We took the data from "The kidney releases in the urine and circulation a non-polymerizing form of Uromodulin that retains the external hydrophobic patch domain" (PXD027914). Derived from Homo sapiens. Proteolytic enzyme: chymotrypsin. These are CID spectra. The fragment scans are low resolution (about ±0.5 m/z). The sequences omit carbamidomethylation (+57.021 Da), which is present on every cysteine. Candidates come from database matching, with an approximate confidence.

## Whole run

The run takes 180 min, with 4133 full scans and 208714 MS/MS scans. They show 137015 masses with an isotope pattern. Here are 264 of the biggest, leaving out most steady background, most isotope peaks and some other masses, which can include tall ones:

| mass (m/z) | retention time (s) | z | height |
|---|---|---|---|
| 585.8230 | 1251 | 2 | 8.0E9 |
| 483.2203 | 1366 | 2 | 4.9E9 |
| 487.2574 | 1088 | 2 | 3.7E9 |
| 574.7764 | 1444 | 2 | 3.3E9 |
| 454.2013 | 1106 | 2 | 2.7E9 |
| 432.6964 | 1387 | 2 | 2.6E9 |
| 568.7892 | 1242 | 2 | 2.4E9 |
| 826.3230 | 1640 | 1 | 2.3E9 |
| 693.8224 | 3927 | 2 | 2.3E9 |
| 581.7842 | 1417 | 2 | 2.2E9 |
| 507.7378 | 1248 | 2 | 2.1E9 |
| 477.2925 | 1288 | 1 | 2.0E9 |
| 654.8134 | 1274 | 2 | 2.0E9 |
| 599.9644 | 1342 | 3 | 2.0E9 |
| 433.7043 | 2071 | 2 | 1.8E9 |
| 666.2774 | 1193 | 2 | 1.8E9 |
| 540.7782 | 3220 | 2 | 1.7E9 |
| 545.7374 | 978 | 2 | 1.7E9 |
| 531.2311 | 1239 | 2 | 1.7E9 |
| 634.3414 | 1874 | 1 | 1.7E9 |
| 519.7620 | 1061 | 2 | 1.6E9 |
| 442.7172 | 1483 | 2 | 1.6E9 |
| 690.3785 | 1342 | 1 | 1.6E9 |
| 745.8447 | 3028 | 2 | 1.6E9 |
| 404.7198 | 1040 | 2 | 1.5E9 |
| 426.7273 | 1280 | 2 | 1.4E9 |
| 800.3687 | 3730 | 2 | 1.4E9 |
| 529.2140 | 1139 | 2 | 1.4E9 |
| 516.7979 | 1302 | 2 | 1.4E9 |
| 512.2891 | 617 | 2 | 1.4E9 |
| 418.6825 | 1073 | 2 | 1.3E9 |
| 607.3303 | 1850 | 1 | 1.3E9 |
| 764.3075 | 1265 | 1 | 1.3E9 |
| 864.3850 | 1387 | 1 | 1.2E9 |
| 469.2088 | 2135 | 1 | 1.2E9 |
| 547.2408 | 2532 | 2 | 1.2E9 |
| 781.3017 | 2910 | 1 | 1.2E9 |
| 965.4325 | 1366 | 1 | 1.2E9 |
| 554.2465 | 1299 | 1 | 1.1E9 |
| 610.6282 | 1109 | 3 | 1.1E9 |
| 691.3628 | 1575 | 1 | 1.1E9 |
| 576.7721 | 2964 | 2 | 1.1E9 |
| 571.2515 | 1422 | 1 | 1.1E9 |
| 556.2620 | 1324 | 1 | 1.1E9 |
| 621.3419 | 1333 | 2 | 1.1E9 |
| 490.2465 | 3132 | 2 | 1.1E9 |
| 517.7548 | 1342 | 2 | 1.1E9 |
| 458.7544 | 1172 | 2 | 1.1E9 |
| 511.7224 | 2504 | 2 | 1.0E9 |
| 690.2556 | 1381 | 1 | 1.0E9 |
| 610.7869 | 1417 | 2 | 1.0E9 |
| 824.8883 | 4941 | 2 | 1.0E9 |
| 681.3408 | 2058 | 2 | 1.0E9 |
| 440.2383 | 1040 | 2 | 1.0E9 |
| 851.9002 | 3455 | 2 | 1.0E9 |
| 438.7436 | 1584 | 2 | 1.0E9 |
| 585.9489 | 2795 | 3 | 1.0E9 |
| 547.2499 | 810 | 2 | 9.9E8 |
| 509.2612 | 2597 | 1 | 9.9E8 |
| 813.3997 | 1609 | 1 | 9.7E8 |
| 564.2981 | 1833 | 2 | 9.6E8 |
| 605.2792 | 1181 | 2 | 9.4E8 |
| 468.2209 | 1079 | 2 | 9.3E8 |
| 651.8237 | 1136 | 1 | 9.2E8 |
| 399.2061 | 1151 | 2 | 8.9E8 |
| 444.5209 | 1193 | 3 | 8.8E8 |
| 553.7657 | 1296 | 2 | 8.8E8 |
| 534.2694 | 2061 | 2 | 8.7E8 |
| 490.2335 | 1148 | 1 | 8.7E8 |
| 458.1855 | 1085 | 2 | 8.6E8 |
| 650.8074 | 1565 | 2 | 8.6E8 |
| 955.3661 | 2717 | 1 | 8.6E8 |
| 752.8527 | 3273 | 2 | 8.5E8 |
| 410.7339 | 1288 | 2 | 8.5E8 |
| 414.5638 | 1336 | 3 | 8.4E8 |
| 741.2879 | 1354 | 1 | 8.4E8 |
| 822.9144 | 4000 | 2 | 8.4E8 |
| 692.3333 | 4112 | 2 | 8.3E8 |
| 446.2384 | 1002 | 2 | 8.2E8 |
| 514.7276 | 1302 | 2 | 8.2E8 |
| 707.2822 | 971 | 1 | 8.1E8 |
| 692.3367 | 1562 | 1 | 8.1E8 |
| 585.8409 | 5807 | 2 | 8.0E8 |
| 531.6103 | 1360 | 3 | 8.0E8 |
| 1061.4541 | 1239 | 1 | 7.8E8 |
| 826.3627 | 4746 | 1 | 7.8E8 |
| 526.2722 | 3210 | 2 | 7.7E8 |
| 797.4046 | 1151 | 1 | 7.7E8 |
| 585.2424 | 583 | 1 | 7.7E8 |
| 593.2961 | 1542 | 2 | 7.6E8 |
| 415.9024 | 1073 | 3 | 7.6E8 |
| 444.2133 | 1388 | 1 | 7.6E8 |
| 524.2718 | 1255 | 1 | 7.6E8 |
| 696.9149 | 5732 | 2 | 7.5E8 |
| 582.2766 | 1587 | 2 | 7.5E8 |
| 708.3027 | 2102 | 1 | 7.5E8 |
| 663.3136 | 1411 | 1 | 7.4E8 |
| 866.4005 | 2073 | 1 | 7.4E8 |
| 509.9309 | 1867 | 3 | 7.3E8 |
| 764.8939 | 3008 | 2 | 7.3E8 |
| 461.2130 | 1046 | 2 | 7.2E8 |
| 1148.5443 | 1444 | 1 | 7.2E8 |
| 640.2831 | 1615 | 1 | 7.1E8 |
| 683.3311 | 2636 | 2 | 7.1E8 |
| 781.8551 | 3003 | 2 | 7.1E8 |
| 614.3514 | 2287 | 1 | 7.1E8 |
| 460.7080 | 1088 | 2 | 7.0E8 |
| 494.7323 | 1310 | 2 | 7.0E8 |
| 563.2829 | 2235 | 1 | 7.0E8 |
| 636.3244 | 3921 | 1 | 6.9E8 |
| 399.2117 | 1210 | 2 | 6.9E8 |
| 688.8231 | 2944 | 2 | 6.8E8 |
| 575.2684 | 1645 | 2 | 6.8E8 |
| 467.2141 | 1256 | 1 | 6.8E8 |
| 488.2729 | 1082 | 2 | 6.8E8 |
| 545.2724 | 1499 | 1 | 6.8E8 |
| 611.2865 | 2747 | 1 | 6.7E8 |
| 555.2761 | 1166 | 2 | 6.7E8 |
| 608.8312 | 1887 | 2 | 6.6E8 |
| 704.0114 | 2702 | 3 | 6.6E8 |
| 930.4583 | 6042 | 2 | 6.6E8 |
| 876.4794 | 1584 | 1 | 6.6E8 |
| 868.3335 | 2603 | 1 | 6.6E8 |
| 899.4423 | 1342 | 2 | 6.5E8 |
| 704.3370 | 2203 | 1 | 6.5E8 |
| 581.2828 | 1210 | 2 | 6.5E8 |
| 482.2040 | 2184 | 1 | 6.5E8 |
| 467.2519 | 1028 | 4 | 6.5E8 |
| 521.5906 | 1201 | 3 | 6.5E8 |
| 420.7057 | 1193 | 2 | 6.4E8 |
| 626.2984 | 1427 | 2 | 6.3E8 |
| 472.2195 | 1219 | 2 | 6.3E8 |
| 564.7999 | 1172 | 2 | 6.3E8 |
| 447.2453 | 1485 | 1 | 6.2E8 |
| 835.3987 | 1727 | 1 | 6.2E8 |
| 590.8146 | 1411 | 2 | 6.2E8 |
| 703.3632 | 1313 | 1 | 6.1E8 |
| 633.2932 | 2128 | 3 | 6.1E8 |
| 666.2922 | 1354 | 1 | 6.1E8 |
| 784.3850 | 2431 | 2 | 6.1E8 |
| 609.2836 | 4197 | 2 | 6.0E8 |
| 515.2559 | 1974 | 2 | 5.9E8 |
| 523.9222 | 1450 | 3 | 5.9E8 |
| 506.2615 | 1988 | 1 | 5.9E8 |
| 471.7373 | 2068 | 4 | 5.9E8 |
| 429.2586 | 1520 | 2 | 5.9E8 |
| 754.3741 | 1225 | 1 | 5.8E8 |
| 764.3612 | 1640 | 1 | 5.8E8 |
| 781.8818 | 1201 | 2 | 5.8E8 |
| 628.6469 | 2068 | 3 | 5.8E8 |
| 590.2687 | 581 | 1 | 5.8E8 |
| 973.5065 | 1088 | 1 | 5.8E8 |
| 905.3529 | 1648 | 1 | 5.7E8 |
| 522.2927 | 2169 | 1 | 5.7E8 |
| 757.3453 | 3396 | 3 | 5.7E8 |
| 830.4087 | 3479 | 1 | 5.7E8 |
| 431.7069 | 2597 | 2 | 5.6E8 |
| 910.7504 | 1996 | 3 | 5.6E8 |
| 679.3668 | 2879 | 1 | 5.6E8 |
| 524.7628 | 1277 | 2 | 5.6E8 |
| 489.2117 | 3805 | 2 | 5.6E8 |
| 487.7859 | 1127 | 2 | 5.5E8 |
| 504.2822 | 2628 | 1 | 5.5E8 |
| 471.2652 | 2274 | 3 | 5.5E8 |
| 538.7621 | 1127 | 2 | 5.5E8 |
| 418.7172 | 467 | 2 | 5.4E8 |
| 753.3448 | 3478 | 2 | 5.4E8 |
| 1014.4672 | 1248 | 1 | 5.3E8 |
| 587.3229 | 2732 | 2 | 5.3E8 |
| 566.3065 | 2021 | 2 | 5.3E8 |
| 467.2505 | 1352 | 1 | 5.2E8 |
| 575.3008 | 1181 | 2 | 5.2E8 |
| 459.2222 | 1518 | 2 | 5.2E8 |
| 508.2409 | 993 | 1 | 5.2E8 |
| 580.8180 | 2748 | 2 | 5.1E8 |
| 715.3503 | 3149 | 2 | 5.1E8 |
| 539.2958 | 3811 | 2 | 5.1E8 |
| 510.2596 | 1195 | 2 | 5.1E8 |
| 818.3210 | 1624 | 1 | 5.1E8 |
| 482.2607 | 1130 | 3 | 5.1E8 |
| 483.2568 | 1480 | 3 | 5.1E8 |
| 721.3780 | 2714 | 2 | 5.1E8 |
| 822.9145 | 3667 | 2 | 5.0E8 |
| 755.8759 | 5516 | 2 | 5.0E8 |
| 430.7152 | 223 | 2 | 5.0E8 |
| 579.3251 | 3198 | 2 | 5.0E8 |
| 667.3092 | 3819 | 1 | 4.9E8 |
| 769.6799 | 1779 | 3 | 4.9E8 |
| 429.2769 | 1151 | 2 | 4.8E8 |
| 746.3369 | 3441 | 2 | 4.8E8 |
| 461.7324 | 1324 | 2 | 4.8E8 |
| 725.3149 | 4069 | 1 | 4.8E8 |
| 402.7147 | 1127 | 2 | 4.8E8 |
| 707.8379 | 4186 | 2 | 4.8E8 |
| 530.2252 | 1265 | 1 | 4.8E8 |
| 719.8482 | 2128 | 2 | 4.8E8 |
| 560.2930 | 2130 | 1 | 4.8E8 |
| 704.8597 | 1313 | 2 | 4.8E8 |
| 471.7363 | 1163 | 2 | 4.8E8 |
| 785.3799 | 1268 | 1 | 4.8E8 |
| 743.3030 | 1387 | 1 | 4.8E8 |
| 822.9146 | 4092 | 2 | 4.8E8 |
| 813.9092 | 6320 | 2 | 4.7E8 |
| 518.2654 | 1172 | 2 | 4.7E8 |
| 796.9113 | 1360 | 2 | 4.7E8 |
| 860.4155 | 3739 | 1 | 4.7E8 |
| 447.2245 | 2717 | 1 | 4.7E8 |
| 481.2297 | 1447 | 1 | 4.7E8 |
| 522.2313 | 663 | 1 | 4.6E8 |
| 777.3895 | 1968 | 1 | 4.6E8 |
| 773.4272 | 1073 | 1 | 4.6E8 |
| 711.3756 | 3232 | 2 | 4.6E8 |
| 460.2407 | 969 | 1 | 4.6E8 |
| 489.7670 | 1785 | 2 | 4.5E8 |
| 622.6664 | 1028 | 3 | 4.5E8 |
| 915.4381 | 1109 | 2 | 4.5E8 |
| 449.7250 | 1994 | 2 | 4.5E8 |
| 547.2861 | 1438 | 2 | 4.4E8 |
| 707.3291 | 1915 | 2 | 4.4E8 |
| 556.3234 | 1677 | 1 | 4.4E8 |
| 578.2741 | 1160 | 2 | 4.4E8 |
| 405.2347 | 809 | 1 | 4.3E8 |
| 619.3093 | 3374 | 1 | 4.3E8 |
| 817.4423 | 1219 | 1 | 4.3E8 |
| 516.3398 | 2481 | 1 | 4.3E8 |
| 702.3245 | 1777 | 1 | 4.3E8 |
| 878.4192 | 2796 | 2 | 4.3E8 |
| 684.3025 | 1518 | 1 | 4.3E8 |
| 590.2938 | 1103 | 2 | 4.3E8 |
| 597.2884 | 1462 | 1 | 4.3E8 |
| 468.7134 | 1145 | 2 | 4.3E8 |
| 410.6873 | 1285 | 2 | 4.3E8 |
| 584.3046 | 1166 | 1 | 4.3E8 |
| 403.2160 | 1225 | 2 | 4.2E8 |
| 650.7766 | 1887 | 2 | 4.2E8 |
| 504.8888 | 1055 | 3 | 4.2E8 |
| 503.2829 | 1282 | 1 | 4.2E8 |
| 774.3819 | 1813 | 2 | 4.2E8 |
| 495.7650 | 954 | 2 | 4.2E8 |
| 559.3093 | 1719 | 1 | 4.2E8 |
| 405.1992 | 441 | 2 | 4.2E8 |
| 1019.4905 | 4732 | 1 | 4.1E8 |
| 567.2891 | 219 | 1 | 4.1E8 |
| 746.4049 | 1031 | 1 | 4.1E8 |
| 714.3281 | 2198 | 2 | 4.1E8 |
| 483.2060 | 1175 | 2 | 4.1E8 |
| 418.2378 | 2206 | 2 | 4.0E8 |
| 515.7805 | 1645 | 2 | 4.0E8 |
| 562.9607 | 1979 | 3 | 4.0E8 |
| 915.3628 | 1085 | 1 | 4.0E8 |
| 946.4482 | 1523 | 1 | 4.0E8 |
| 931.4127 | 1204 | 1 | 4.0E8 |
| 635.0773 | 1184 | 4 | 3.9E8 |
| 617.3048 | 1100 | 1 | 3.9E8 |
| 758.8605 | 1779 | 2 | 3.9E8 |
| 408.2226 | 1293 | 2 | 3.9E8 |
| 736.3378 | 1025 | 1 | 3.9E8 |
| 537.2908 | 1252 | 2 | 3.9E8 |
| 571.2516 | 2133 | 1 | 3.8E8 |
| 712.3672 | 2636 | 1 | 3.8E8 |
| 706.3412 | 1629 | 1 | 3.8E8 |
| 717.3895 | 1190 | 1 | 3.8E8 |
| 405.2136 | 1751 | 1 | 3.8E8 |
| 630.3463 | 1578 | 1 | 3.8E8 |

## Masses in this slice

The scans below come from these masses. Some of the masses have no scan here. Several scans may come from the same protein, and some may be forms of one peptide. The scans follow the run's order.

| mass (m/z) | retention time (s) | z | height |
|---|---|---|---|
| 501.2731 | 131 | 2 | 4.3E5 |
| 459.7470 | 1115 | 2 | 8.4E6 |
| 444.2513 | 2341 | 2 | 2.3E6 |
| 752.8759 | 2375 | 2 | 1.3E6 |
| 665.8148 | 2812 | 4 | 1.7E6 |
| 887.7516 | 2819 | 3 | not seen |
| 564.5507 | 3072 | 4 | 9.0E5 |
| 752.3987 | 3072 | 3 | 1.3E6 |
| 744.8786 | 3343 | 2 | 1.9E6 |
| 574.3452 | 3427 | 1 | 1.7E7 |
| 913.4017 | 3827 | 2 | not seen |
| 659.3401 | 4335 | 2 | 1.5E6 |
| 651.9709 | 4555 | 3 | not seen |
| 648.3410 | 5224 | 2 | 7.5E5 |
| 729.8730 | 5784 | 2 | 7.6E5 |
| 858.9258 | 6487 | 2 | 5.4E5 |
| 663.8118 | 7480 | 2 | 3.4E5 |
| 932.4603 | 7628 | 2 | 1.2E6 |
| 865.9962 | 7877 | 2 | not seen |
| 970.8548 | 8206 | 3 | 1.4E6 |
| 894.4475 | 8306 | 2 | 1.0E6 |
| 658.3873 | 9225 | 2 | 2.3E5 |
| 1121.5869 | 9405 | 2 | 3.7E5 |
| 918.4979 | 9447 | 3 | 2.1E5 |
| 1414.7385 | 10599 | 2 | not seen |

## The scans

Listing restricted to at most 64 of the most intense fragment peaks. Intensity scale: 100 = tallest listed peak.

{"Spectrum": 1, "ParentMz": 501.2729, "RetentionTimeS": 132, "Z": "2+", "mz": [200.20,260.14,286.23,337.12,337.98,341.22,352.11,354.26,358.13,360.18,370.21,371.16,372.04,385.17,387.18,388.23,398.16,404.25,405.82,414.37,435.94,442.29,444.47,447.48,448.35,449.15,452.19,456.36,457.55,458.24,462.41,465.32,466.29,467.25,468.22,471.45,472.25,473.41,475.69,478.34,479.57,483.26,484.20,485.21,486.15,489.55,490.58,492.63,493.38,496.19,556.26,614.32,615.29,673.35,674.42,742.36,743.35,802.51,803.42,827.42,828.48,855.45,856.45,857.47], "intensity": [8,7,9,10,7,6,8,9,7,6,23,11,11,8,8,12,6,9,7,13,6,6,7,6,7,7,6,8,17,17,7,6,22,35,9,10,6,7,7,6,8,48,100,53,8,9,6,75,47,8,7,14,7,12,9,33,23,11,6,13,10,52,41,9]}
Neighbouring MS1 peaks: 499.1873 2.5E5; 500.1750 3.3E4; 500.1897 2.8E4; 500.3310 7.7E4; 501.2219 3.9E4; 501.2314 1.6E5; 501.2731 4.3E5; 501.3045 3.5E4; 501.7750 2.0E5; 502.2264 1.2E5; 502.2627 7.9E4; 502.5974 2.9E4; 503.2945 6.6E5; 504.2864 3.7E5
Matched peaks: no ion series assigned
Likeliest peptide: unidentified

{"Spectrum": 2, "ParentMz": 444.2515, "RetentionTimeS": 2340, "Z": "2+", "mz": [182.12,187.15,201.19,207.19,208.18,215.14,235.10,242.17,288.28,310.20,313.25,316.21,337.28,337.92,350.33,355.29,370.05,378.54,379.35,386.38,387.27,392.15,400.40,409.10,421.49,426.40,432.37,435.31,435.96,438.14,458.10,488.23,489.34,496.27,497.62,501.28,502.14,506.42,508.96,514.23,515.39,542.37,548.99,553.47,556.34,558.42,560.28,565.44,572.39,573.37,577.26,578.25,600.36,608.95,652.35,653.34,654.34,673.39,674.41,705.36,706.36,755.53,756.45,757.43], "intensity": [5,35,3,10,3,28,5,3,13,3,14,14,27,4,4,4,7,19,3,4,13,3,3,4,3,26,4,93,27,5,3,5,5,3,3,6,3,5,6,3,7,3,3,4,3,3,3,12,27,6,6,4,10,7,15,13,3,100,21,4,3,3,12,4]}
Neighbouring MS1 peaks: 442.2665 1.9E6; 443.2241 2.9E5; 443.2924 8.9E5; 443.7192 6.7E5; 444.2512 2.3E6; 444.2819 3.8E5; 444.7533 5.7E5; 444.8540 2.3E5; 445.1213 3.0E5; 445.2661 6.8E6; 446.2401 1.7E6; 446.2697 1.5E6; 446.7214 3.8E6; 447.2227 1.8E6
Matched peaks: 288.28 = y2 +RL, 387.27 = y3 +V, 515.39 = y4 +Q, 572.39 = y5 +G, 673.39 = y6 +T, 337.28 = y6^2, 215.14 = b2 +DV, 316.21 = b3 +T, 501.28 = b5 +GQ, 600.36 = b6 +V, 756.45 = b7 +R, 755.53 = y7-NH3, 355.29 = b4-H2O, 187.15 = a2, 435.31 = p-H2O^2, 502.14 = b5 iso1, 573.37 = y5 iso1, 674.41 = y6 iso1, 757.43 = b7 iso1
Likeliest peptide: DVTGQVRL (0.98)

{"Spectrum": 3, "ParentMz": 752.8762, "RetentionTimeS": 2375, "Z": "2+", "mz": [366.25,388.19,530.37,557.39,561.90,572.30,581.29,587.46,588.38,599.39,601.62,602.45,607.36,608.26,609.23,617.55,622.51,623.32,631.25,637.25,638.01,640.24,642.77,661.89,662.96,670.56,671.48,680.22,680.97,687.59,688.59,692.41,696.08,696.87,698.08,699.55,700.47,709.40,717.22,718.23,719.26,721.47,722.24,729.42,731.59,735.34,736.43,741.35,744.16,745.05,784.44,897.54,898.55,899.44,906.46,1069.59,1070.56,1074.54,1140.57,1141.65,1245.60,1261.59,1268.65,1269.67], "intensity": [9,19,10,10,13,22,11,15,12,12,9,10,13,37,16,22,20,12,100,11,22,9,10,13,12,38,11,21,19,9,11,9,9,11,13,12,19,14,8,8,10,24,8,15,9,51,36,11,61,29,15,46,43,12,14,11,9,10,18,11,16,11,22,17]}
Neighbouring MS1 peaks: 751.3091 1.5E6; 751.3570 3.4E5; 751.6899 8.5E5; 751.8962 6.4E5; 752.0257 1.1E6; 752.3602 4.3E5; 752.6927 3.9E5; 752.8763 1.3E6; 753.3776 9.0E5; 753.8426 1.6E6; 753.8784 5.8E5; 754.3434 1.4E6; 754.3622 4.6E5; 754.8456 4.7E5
Matched peaks: 608.26 = y6, 721.47 = y7 +I, 906.46 = y9 +AN, 638.01 = y12^2 +VIR, 599.39 = b5, 784.44 = b7 +AN, 897.54 = b8 +I, 1069.59 = b10 +GD, 1140.57 = b11 +A, 1268.65 = b12 +Q, 581.29 = b5-H2O, 670.56 = b13^2 or b6, 744.16 = p-H2O^2, 609.23 = y6 iso1, 1070.56 = b10 iso1, 1141.65 = b11 iso1, 1269.67 = b12 iso1
Likeliest peptide: TEVIRANIGDAQAM[Oxidation] (0.99)

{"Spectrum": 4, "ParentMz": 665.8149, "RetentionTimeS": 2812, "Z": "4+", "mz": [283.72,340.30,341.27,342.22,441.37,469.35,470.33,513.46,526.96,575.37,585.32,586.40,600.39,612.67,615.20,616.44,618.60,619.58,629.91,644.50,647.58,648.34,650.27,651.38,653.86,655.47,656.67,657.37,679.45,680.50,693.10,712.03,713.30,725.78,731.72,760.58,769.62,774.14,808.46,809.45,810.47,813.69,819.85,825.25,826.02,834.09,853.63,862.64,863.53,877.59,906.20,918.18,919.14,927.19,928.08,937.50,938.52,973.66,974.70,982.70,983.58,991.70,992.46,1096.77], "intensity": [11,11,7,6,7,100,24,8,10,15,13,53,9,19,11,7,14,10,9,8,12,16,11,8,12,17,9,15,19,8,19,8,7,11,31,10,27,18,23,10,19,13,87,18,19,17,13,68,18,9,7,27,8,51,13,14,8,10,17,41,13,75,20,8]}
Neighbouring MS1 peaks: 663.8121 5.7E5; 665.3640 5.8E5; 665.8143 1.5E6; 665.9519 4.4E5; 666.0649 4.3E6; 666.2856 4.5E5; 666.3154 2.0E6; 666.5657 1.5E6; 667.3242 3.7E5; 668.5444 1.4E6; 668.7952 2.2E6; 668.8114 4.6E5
Matched peaks: 585.32 = y5, 713.30 = y6 +Q, 647.58 = y11^2, 712.03 = y12^2 +E, 769.62 = y13^2 +D, 513.46 = y13^3, 834.09 = y14^2 +E, 927.19 = y16^2 +EG, 618.60 = y16^3, 991.70 = y17^2 +E, 1096.77 = y19^2 +PL, 731.72 = y19^3, 283.72 = b5^2, 679.45 = b6 +L, 340.30 = b6^2, 808.46 = b7 +E, 906.20 = b16^2, 974.70 = b17^2 +H, 819.85 = b22^3, 441.37 = a4, 853.63 = b15-H2O^2 or y15-H2O^2, 862.64 = y15^2 or b15^2, 937.50 = y8 or b8, 680.50 = b6 iso1, 809.45 = b7 iso1
Likeliest peptide: RALQPLEEGEDEEKVSHQAGDHW (0.99)

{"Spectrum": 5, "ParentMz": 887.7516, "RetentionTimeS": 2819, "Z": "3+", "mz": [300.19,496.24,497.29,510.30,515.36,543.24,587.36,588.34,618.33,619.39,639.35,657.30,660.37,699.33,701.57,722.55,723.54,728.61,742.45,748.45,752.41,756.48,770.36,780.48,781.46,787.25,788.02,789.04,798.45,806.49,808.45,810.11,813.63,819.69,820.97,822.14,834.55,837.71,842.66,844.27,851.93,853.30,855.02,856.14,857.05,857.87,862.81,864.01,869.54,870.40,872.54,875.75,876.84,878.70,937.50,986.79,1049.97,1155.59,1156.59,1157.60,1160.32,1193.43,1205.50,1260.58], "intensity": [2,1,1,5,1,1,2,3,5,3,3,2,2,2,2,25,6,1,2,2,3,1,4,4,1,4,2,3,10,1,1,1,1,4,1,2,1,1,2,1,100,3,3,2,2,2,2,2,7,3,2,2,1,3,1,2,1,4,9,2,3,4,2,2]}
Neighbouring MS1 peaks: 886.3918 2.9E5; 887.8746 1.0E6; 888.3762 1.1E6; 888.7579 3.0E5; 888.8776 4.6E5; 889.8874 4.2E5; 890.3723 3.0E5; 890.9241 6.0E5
Matched peaks: no ion series assigned
Likeliest peptide: not identified

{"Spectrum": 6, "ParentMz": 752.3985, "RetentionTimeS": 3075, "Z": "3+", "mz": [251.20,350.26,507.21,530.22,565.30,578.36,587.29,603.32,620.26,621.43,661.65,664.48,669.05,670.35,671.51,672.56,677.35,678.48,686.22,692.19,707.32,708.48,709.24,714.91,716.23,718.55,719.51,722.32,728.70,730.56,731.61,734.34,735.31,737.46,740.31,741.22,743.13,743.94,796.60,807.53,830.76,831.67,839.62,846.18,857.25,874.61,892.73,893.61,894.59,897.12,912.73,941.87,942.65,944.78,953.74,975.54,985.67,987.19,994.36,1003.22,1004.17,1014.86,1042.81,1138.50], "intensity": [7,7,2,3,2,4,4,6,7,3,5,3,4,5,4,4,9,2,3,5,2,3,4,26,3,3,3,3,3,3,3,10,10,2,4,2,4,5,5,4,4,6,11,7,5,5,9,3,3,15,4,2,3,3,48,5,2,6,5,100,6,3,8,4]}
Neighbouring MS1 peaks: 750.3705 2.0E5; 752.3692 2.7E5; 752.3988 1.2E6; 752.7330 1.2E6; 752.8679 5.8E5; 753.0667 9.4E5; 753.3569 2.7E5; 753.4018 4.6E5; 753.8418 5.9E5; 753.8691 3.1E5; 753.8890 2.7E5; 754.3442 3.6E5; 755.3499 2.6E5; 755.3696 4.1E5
Matched peaks: 565.30 = y5, 664.48 = y6 +V, 892.73 = y8 +VE, 718.55 = y13^2, 839.62 = y15^2 +QN, 897.12 = y16^2 +D, 953.74 = y17^2 +L, 1003.22 = y18^2 +V, 714.91 = y19^3 +H, 251.20 = b2 +IH, 350.26 = b3 +V, 578.36 = b5 +LD, 796.60 = b14^2, 846.18 = b15^2 +V, 987.19 = b18^2 +GPK, 893.61 = y8 iso1
Likeliest peptide: IHVLDQNSNVSRVEVGPKTY (0.99)

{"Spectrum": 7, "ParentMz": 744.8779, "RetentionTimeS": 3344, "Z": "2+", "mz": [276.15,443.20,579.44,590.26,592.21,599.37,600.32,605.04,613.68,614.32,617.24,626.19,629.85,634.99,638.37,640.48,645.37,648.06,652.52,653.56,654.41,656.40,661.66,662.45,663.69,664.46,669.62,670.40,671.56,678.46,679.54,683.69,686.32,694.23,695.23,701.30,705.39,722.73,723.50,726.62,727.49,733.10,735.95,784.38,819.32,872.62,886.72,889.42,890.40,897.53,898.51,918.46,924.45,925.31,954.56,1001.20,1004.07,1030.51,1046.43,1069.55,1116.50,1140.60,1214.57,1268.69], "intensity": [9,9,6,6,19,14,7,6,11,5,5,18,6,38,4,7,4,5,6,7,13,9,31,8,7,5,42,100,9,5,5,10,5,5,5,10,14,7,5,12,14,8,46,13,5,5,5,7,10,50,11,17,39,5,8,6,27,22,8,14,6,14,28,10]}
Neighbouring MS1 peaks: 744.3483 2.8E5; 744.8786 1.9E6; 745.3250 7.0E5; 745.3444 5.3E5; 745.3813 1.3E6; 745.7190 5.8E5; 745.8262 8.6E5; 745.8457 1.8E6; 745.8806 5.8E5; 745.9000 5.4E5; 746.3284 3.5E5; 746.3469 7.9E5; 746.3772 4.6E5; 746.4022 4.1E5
Relative to scan 3, this peptide measures about 16.00 Da lighter. The peaks in common include that scan's b5, b7, b8, b10, b11 and b12. Shifted by that mass, divided by the ion's charge: scan 3's y6 to 592.21, y7 to 705.39, y9 to 890.40, y12^2 to 629.85.
Matched peaks: 592.21 = y6, 705.39 = y7 +I, 819.32 = y8 +N, 890.40 = y9 +A, 1046.43 = y10 +R, 629.85 = y12^2 +VI, 443.20 = b4, 599.37 = b5 +R, 670.40 = b6 +A, 784.38 = b7 +N, 897.53 = b8 +I, 954.56 = b9 +G, 1069.55 = b10 +D, 1140.60 = b11 +A, 1268.69 = b12 +Q, 634.99 = b12^2, 652.52 = b6-H2O, 735.95 = p-H2O^2, 600.32 = b5 iso1, 671.56 = b6 iso1, 898.51 = b8 iso1
Likeliest peptide: TEVIRANIGDAQAM (0.99)

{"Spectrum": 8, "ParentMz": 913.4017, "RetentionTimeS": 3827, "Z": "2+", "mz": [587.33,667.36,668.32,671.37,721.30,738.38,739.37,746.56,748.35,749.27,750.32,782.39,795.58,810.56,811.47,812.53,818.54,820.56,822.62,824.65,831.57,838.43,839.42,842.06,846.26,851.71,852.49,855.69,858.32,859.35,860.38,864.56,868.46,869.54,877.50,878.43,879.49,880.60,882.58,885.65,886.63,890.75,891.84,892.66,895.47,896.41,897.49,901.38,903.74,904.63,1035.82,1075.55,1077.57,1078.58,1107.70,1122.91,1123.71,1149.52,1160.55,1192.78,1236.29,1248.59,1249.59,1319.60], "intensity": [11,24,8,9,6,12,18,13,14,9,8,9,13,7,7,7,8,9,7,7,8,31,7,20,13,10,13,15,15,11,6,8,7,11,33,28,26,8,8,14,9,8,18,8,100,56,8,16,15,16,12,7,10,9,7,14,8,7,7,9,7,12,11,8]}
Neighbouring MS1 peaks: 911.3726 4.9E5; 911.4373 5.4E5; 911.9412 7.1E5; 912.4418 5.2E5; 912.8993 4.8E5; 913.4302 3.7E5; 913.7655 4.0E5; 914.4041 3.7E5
Matched peaks: 1075.55 = y10, 1149.52 = b10, 1248.59 = b11 +V, 1319.60 = b12 +A, 1249.59 = b11 iso1
Likeliest peptide: DFEDKDGDKVVAGDEW with an M+1 precursor (0.90)

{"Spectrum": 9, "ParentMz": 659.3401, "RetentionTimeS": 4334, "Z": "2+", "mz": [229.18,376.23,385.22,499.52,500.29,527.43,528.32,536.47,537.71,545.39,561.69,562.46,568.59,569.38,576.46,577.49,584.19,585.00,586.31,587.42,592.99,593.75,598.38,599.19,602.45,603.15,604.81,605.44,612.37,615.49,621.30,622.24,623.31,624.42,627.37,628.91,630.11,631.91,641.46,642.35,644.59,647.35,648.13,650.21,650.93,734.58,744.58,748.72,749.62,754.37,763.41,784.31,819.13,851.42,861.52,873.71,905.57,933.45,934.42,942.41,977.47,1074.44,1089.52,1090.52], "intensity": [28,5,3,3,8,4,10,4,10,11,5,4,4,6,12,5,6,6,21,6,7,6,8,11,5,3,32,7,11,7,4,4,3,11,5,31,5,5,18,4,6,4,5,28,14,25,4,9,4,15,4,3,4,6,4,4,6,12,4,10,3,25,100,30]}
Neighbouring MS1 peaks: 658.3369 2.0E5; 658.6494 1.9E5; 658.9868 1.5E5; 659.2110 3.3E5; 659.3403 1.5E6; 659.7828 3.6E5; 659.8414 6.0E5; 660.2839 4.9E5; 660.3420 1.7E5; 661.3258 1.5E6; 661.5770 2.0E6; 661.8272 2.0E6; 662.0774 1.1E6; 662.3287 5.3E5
Matched peaks: 376.23 = y3 +M[Oxidation]PL, 576.46 = y5 +SL, 933.45 = y8 +NKD, 1089.52 = y10 +GV, 385.22 = b4, 627.37 = b6 +NK, 942.41 = b9 +DSL, 229.18 = y2 or b2, 545.39 = y10^2 or b10^2, 650.21 = p-H2O^2, 577.49 = y5 iso1, 934.42 = y8 iso1, 1090.52 = y10 iso1
Likeliest peptide: DIGVNKDSLM[Oxidation]PL (0.98)

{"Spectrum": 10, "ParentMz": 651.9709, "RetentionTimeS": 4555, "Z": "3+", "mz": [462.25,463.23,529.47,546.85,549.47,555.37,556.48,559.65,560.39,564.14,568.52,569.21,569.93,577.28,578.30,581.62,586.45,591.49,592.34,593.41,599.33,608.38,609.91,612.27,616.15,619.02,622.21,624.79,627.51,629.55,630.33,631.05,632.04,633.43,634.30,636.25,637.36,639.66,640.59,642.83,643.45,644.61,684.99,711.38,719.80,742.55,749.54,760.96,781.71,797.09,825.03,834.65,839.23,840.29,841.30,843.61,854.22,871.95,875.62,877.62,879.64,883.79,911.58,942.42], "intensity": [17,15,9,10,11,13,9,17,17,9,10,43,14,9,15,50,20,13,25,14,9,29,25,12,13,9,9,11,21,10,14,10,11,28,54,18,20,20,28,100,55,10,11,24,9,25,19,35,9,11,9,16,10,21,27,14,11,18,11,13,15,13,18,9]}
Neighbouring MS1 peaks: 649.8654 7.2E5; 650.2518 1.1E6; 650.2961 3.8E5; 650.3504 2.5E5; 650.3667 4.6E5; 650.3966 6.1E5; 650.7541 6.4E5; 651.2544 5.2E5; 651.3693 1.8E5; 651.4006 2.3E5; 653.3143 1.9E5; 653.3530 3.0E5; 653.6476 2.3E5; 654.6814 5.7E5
Matched peaks: no ion series assigned
Likeliest peptide: not identified

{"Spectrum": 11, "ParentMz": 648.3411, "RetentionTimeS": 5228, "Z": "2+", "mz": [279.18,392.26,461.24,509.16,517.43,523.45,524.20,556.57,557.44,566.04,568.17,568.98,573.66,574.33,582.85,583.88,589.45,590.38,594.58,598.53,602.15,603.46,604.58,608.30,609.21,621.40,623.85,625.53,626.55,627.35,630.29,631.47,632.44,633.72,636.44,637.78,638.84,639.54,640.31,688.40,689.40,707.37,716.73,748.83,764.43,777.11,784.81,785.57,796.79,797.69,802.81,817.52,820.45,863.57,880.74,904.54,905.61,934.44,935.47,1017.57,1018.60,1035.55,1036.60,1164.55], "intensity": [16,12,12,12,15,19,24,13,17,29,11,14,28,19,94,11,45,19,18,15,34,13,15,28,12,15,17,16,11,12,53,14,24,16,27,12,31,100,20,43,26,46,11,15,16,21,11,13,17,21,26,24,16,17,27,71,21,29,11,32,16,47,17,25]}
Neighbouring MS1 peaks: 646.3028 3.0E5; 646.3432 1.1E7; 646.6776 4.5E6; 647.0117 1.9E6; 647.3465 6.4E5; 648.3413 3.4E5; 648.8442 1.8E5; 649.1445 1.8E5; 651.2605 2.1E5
Matched peaks: 589.45 = y5, 688.40 = y6 +V, 817.52 = y7 +E, 904.54 = y8 +S, 1017.57 = y9 +I, 279.18 = b2 +YN[Deamidated], 392.26 = b3 +I, 608.30 = b5 +SE, 707.37 = b6 +V, 934.44 = b8 +KV, 1035.55 = b9 +T, 1164.55 = b10 +E, 582.85 = b10^2, 461.24 = y4 or b4-H2O, 639.54 = p-H2O^2, 590.38 = y5 iso1, 609.21 = b5 iso1, 905.61 = y8 iso1, 935.47 = b8 iso1, 1018.60 = y9 iso1, 1036.60 = b9 iso1
Likeliest peptide: YN[Deamidated]ISEVKVTEL (0.95)

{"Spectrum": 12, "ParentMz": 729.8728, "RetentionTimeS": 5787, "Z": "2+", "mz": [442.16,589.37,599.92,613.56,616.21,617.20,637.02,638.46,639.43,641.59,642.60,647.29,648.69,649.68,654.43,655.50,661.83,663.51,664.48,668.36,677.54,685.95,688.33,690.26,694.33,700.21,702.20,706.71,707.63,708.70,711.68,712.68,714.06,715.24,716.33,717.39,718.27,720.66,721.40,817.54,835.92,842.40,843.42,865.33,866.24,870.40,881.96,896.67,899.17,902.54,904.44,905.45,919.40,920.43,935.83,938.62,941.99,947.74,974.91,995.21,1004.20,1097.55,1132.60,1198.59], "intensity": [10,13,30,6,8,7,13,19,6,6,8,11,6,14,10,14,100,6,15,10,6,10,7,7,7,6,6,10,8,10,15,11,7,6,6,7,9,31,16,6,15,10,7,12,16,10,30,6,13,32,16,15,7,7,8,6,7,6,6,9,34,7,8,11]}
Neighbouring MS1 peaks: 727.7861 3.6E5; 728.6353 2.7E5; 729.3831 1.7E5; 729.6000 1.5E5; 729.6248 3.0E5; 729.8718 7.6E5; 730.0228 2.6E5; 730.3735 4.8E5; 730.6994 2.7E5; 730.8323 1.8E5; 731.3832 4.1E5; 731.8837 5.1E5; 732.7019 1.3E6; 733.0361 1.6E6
Compared with scan 11, this peptide measures about 163.06 Da heavier. The peaks in common include that scan's y5, y6, y7 and y8. Shifted by that mass, divided by the ion's charge: that scan's b2 to 442.16 (b3 here), b6 to 870.40 (b7 here), b8 to 1097.55 (b9 here), b9 to 1198.59 (b10 here), b10^2 to 664.48 (b11^2 here).
Matched peaks: 589.37 = y5, 688.33 = y6 +V, 817.54 = y7 +E, 904.44 = y8 +S, 1132.60 = y10 +N[Deamidated]I, 442.16 = b3 +YYN[Deamidated], 870.40 = b7, 1097.55 = b9 +KV, 1198.59 = b10 +T, 599.92 = b10^2, 664.48 = b11^2 +E, 720.66 = p-H2O^2
Likeliest peptide: YYN[Deamidated]ISEVKVTEL (0.98)

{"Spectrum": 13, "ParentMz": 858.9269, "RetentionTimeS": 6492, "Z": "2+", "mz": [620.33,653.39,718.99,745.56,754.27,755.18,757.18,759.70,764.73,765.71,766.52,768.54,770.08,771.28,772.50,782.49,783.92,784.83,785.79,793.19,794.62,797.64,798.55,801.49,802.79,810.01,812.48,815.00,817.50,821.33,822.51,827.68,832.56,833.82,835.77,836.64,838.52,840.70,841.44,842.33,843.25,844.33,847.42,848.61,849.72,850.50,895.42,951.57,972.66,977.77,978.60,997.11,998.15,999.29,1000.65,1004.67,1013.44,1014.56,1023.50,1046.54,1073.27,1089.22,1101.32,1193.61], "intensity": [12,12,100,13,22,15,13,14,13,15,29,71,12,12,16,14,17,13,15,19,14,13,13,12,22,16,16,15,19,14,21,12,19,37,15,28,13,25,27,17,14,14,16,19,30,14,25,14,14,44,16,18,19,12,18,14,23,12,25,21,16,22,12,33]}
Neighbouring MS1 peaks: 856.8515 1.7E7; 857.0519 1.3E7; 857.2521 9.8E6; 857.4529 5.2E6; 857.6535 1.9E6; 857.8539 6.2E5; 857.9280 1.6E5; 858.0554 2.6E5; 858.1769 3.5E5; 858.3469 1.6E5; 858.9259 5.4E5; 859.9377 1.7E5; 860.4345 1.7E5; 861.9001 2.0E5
Matched peaks: 653.39 = b6, 895.42 = b8 +LE, 1023.50 = b9 +Q, 1193.61 = b11 +GI, 620.33 = y5-NH3, 1046.54 = y9-H2O
Likeliest peptide: LQPGEQLEQGIQDVY (0.90)

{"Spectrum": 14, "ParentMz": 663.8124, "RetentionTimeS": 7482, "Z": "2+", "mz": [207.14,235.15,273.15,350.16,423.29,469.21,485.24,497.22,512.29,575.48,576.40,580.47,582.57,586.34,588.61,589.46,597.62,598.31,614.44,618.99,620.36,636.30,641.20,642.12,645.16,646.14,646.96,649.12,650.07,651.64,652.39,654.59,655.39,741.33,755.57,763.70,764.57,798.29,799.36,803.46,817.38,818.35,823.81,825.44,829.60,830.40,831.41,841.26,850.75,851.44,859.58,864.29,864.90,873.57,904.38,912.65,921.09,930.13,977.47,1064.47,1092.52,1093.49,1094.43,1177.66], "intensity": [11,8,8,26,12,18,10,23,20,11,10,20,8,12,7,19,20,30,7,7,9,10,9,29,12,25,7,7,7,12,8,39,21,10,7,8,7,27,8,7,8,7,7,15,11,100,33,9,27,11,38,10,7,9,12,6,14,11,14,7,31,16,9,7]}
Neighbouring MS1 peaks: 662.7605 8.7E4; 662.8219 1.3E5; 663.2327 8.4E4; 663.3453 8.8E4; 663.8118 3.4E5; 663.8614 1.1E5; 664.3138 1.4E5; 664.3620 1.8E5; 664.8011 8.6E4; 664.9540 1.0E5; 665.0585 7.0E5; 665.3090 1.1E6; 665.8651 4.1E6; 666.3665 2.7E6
Matched peaks: 423.29 = y4, 586.34 = y5 +Y, 830.40 = y7 +PF, 977.47 = y8 +F, 1092.52 = y9 +D, 620.36 = y10^2 +F, 235.15 = b2 +SF, 350.16 = b3 +D, 497.22 = b4 +F, 741.33 = b6 +PF, 904.38 = b7 +Y, 598.31 = b10^2 +GHP, 1177.66 = b10-H2O, 207.14 = a2, 469.21 = a4, 654.59 = p-H2O^2, 831.41 = y7 iso1, 1093.49 = y9 iso1
Likeliest peptide: SFDFPFYGHPL (0.99)

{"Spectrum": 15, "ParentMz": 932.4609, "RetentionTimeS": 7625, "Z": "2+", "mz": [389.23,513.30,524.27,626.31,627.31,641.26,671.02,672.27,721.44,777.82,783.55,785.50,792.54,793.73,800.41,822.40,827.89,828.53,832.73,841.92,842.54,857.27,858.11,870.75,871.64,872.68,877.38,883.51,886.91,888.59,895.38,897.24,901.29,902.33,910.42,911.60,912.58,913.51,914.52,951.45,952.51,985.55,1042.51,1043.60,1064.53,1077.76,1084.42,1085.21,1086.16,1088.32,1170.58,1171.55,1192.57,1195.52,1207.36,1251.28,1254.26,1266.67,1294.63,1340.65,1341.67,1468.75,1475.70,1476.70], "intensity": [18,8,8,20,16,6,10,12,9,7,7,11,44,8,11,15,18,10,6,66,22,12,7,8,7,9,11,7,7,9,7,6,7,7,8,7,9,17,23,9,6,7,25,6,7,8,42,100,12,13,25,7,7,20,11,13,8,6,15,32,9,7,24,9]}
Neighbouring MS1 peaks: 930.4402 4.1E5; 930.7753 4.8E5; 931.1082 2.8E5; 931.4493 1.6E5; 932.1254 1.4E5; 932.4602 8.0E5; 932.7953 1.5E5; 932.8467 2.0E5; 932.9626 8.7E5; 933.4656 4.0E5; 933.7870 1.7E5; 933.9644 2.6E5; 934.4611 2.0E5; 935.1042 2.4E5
Against scan 13, this peptide measures about 147.07 Da heavier. Shifted by that mass: that scan's b6 to 800.41 (b7 here), b8 to 1042.51 (b9 here), b9 to 1170.58 (b10 here), b11 to 1340.65 (b12 here).
Matched peaks: 524.27 = y4, 822.40 = y7 +QGI, 951.45 = y8 +E, 1064.53 = y9 +L, 1192.57 = y10 +Q, 1475.70 = y13 +PGE, 389.23 = b3 +FLQ, 672.27 = b6 +PGE, 800.41 = b7 +Q, 913.51 = b8 +L, 1042.51 = b9 +E, 1170.58 = b10 +Q, 1340.65 = b12 +GI, 1468.75 = b13 +Q, 895.38 = b8-H2O, 952.51 = y8 iso1, 1043.60 = b9 iso1, 1171.55 = b10 iso1, 1341.67 = b12 iso1, 1476.70 = y13 iso1
Likeliest peptide: FLQPGEQLEQGIQDVY (0.99)

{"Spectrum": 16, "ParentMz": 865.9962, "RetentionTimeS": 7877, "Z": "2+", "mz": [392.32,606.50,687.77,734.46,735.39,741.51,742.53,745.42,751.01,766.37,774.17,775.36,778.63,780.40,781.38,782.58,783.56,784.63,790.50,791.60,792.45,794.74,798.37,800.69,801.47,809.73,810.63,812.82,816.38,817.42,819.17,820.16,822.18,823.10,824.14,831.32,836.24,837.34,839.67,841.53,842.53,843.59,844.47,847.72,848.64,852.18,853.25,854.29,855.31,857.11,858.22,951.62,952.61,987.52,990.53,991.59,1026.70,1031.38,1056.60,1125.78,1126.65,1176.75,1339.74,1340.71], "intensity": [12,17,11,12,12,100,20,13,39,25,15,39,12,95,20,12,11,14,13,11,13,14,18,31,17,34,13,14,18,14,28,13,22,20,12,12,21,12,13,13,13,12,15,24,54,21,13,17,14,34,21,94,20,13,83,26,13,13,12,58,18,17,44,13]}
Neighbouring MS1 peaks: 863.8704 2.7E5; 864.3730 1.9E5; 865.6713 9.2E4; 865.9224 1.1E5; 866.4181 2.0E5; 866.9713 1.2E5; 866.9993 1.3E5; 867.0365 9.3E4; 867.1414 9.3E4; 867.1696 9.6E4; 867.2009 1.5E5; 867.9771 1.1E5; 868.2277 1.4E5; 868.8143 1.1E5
Matched peaks: 392.32 = y3 +PLY, 780.40 = y6 +PQY, 990.53 = y8 +PI, 741.51 = b7, 951.62 = b9 +PI, 1176.75 = b11 +PQ, 1339.74 = b12 +Y, 857.11 = p-H2O^2, 742.53 = b7 iso1, 781.38 = y6 iso1, 952.61 = b9 iso1, 991.59 = y8 iso1, 1340.71 = b12 iso1
Likeliest peptide: TRTGVLIPIPQYPLY (0.90)

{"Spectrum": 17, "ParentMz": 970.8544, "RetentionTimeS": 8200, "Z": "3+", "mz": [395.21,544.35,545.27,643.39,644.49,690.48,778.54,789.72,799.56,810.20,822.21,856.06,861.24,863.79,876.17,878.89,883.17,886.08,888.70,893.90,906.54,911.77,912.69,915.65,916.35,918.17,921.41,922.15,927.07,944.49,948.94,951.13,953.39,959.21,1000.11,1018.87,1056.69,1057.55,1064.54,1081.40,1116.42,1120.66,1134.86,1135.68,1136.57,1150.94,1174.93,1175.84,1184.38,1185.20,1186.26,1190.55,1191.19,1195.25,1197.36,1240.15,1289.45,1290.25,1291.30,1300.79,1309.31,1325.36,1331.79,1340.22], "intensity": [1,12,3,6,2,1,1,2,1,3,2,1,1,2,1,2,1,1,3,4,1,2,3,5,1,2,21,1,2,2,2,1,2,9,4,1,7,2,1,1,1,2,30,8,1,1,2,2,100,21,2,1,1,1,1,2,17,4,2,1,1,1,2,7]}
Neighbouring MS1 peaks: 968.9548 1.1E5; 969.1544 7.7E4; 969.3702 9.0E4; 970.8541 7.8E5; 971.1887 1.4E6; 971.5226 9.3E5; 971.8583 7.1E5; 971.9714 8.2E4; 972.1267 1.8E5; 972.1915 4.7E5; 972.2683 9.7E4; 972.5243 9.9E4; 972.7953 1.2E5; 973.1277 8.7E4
Matched peaks: 544.35 = y5, 643.39 = y6 +V, 912.69 = y9 +LGV, 1000.11 = b18^2, 1056.69 = b19^2 +L, 1134.86 = b21^2 +GV, 1184.38 = b22^2 +V, 1289.45 = b24^2 +PI, 921.41 = b26-H2O^3, 545.27 = y5 iso1, 644.49 = y6 iso1
Likeliest peptide: LVTVQDTEAHVPDVHEEVLGVVPITTL (0.90)

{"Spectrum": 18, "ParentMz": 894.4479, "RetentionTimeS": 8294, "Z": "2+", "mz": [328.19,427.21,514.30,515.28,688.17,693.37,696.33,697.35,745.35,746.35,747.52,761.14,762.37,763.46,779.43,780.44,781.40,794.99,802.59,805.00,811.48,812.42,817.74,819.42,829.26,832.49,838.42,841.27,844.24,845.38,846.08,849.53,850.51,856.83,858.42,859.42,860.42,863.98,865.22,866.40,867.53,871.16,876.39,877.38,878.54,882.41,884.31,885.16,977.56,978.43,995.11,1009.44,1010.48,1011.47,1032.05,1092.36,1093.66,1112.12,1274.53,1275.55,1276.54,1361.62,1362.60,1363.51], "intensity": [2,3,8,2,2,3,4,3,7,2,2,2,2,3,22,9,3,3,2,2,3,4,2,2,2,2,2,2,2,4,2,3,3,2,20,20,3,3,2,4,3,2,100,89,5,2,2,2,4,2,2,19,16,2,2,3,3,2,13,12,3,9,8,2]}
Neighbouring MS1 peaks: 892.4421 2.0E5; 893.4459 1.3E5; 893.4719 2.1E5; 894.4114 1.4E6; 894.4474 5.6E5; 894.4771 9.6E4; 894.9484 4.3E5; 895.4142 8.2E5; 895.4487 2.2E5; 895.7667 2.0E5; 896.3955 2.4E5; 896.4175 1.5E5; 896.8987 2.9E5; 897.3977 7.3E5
Matched peaks: 696.33 = y6, 811.48 = y7 +D, 1009.44 = y9 +PT, 1274.53 = y12 +PPA, 1361.62 = y13 +S, 328.19 = b3 +DLV, 427.21 = b4 +V, 514.30 = b5 +S, 779.43 = b8 +PPA, 876.39 = b9 +P, 977.56 = b10 +T, 858.42 = b9-H2O, 515.28 = b5 iso1, 780.44 = b8 iso1, 978.43 = b10 iso1, 1275.55 = y12 iso1, 1362.60 = y13 iso1
Likeliest peptide: DLVVSPPAPTDPSFAQF (0.99)

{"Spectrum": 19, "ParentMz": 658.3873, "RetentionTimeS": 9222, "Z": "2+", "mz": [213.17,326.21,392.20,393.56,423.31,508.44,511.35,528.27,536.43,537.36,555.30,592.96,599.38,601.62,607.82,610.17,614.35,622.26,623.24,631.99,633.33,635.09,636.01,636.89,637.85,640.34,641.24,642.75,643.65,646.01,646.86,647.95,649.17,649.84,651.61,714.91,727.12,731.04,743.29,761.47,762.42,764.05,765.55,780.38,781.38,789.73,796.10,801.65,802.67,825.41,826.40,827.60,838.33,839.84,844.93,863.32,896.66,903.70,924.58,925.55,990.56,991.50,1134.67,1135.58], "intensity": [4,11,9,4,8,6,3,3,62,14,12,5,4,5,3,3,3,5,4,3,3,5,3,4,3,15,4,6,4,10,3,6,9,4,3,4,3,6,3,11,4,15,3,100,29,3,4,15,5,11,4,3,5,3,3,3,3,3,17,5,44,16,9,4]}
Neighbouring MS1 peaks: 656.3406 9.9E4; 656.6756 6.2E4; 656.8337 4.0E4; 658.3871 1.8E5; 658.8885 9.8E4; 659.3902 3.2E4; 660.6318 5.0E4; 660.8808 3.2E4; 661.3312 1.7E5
Against scan 16, this peptide measures about 415.22 Da lighter. Recurring here: that scan's y3, y6 and y8. Shifted by that mass: that scan's b7 to 326.21 (b3 here), b9 to 536.43 (b5 here), b11 to 761.47 (b7 here), b12 to 924.58 (b8 here).
Matched peaks: 392.20 = y3 +PLY, 555.30 = y4 +Y, 780.38 = y6 +PQ, 990.56 = y8 +PI, 213.17 = b2 +VL, 326.21 = b3 +I, 423.31 = b4 +P, 536.43 = b5 +I, 633.33 = b6 +P, 761.47 = b7 +Q, 924.58 = b8 +Y, 1134.67 = b10 +PL, 649.17 = p-H2O^2, 537.36 = b5 iso1, 781.38 = y6 iso1, 925.55 = b8 iso1, 991.50 = y8 iso1, 1135.58 = b10 iso1
Likeliest peptide: VLIPIPQYPLY (0.99)

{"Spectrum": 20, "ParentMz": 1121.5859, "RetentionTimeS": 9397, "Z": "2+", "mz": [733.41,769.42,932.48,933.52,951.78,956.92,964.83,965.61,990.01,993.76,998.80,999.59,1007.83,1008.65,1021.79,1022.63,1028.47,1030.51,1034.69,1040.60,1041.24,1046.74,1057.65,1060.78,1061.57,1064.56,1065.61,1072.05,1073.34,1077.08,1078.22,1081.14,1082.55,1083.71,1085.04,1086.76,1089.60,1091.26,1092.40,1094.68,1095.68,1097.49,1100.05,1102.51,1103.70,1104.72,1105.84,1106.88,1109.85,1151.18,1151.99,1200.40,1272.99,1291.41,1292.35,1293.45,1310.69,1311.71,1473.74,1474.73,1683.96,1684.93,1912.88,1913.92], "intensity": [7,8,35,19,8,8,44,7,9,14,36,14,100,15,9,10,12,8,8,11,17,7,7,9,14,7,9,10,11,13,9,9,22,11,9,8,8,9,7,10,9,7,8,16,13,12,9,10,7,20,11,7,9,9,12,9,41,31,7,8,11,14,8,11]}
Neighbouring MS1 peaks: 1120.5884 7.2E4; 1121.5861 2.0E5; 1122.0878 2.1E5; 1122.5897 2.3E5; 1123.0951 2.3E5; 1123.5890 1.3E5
Matched peaks: 1310.69 = y12, 1473.74 = y13 +Y, 1683.96 = y15 +PL, 964.83 = y17^2 +PF, 769.42 = b7, 932.48 = b8 +Y, 1684.93 = b15, 1912.88 = b17 +DI, 1007.83 = b18^2 +T, 933.52 = b8 iso1, 1311.71 = y12 iso1, 1474.73 = y13 iso1
Likeliest peptide: AQDPFPLYPGEVLEKDITPL (0.90)

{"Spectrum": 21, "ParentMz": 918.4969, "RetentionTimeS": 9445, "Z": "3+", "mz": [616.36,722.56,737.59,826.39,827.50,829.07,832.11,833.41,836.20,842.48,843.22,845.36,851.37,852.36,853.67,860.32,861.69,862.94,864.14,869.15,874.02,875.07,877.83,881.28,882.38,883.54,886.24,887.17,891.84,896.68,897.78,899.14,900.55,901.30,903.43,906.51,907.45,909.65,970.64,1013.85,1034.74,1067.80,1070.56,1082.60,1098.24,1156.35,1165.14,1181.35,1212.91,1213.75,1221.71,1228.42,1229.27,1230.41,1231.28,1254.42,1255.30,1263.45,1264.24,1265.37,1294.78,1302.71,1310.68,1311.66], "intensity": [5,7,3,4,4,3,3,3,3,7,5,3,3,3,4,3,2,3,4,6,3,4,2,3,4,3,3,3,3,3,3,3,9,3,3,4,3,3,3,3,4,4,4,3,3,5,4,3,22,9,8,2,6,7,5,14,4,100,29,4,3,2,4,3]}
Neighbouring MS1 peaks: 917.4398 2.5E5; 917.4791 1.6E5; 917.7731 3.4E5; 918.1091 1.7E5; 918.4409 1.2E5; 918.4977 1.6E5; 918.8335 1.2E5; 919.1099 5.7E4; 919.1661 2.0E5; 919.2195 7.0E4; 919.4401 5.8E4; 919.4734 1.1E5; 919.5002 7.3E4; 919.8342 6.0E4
Matched peaks: 1310.68 = y12, 826.39 = b7, 1070.56 = b9 +PF, 1212.91 = b21^2, 1263.45 = b22^2 +T, 1254.42 = b22-H2O^2
Likeliest peptide: EIRLAQDPFPLYPGEVLEKDITPL (0.99)

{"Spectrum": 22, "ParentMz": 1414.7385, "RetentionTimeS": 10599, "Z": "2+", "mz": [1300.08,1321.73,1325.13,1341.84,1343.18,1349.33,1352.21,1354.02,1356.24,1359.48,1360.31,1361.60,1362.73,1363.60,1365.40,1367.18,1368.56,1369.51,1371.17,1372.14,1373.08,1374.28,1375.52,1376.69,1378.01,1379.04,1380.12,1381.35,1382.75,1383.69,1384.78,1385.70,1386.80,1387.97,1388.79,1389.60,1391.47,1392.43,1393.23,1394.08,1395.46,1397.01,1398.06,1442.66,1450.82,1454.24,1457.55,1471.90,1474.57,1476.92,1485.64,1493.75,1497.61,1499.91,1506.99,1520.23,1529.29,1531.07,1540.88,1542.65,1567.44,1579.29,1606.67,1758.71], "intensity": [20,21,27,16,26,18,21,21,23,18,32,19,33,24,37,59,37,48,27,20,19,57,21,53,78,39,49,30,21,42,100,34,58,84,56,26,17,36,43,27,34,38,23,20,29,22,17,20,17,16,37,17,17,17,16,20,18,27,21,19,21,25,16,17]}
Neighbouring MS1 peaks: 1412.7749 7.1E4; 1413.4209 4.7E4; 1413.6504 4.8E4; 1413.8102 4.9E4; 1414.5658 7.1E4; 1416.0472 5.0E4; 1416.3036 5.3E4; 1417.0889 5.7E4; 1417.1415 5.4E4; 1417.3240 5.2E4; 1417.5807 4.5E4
Matched peaks: no ion series assigned
Likeliest peptide: no peptide assigned

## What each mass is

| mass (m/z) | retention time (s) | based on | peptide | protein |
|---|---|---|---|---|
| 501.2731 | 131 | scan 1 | unknown | - |
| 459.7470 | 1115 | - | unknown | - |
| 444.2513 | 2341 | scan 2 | DVTGQVRL | MVP |
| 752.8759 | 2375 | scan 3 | TEVIRANIGDAQAM[Oxidation] | GPT (or a close relative) |
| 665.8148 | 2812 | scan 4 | RALQPLEEGEDEEKVSHQAGDHW | MVP |
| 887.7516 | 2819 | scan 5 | unknown | - |
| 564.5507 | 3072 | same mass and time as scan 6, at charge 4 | IHVLDQNSNVSRVEVGPKTY | MVP |
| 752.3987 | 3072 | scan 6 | IHVLDQNSNVSRVEVGPKTY | MVP |
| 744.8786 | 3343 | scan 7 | TEVIRANIGDAQAM | GPT (or a close relative) |
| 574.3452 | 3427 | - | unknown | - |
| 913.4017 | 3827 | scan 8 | DFEDKDGDKVVAGDEW with an M+1 precursor | MVP |
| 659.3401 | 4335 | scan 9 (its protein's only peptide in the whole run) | DIGVNKDSLM[Oxidation]PL | ENPP6 (rests on one peptide) |
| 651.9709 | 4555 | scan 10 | unknown | - |
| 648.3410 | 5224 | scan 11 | YN[Deamidated]ISEVKVTEL | PLTP |
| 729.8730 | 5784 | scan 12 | YYN[Deamidated]ISEVKVTEL | PLTP |
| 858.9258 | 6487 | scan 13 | LQPGEQLEQGIQDVY | MVP |
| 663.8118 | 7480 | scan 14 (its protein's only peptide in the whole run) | SFDFPFYGHPL | PLXDC1 (rests on one peptide) |
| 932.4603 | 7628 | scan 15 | FLQPGEQLEQGIQDVY | MVP |
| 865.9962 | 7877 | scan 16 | TRTGVLIPIPQYPLY | GPT |
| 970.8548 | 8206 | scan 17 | LVTVQDTEAHVPDVHEEVLGVVPITTL | MVP |
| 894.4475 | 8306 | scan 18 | DLVVSPPAPTDPSFAQF | GPT |
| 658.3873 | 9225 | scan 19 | VLIPIPQYPLY | GPT |
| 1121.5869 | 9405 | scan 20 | AQDPFPLYPGEVLEKDITPL | MVP |
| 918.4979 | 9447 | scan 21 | EIRLAQDPFPLYPGEVLEKDITPL | MVP |
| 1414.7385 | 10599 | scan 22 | unknown | - |

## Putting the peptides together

- Scans 2, 4, 6, 8, 13, 15, 17, 20 and 21: 9 peptides of Major vault protein (MVP, Q14764). These scans cover residues 16-35, 76-83, 89-112, 128-143, 250-276, 309-324 and 335-357 of its 893 residues.
- Scans 3, 7, 16, 18 and 19: 4 peptides of Alanine aminotransferase 1 (GPT, P24298). These scans cover residues 61-74, 178-192 and 359-375 of its 496 residues. 1 of the peptides could also come from a close relative.
- Scans 11 and 12: 2 peptides of Phospholipid transfer protein (PLTP, P55058). These scans cover residues 62-73 of its 493 residues.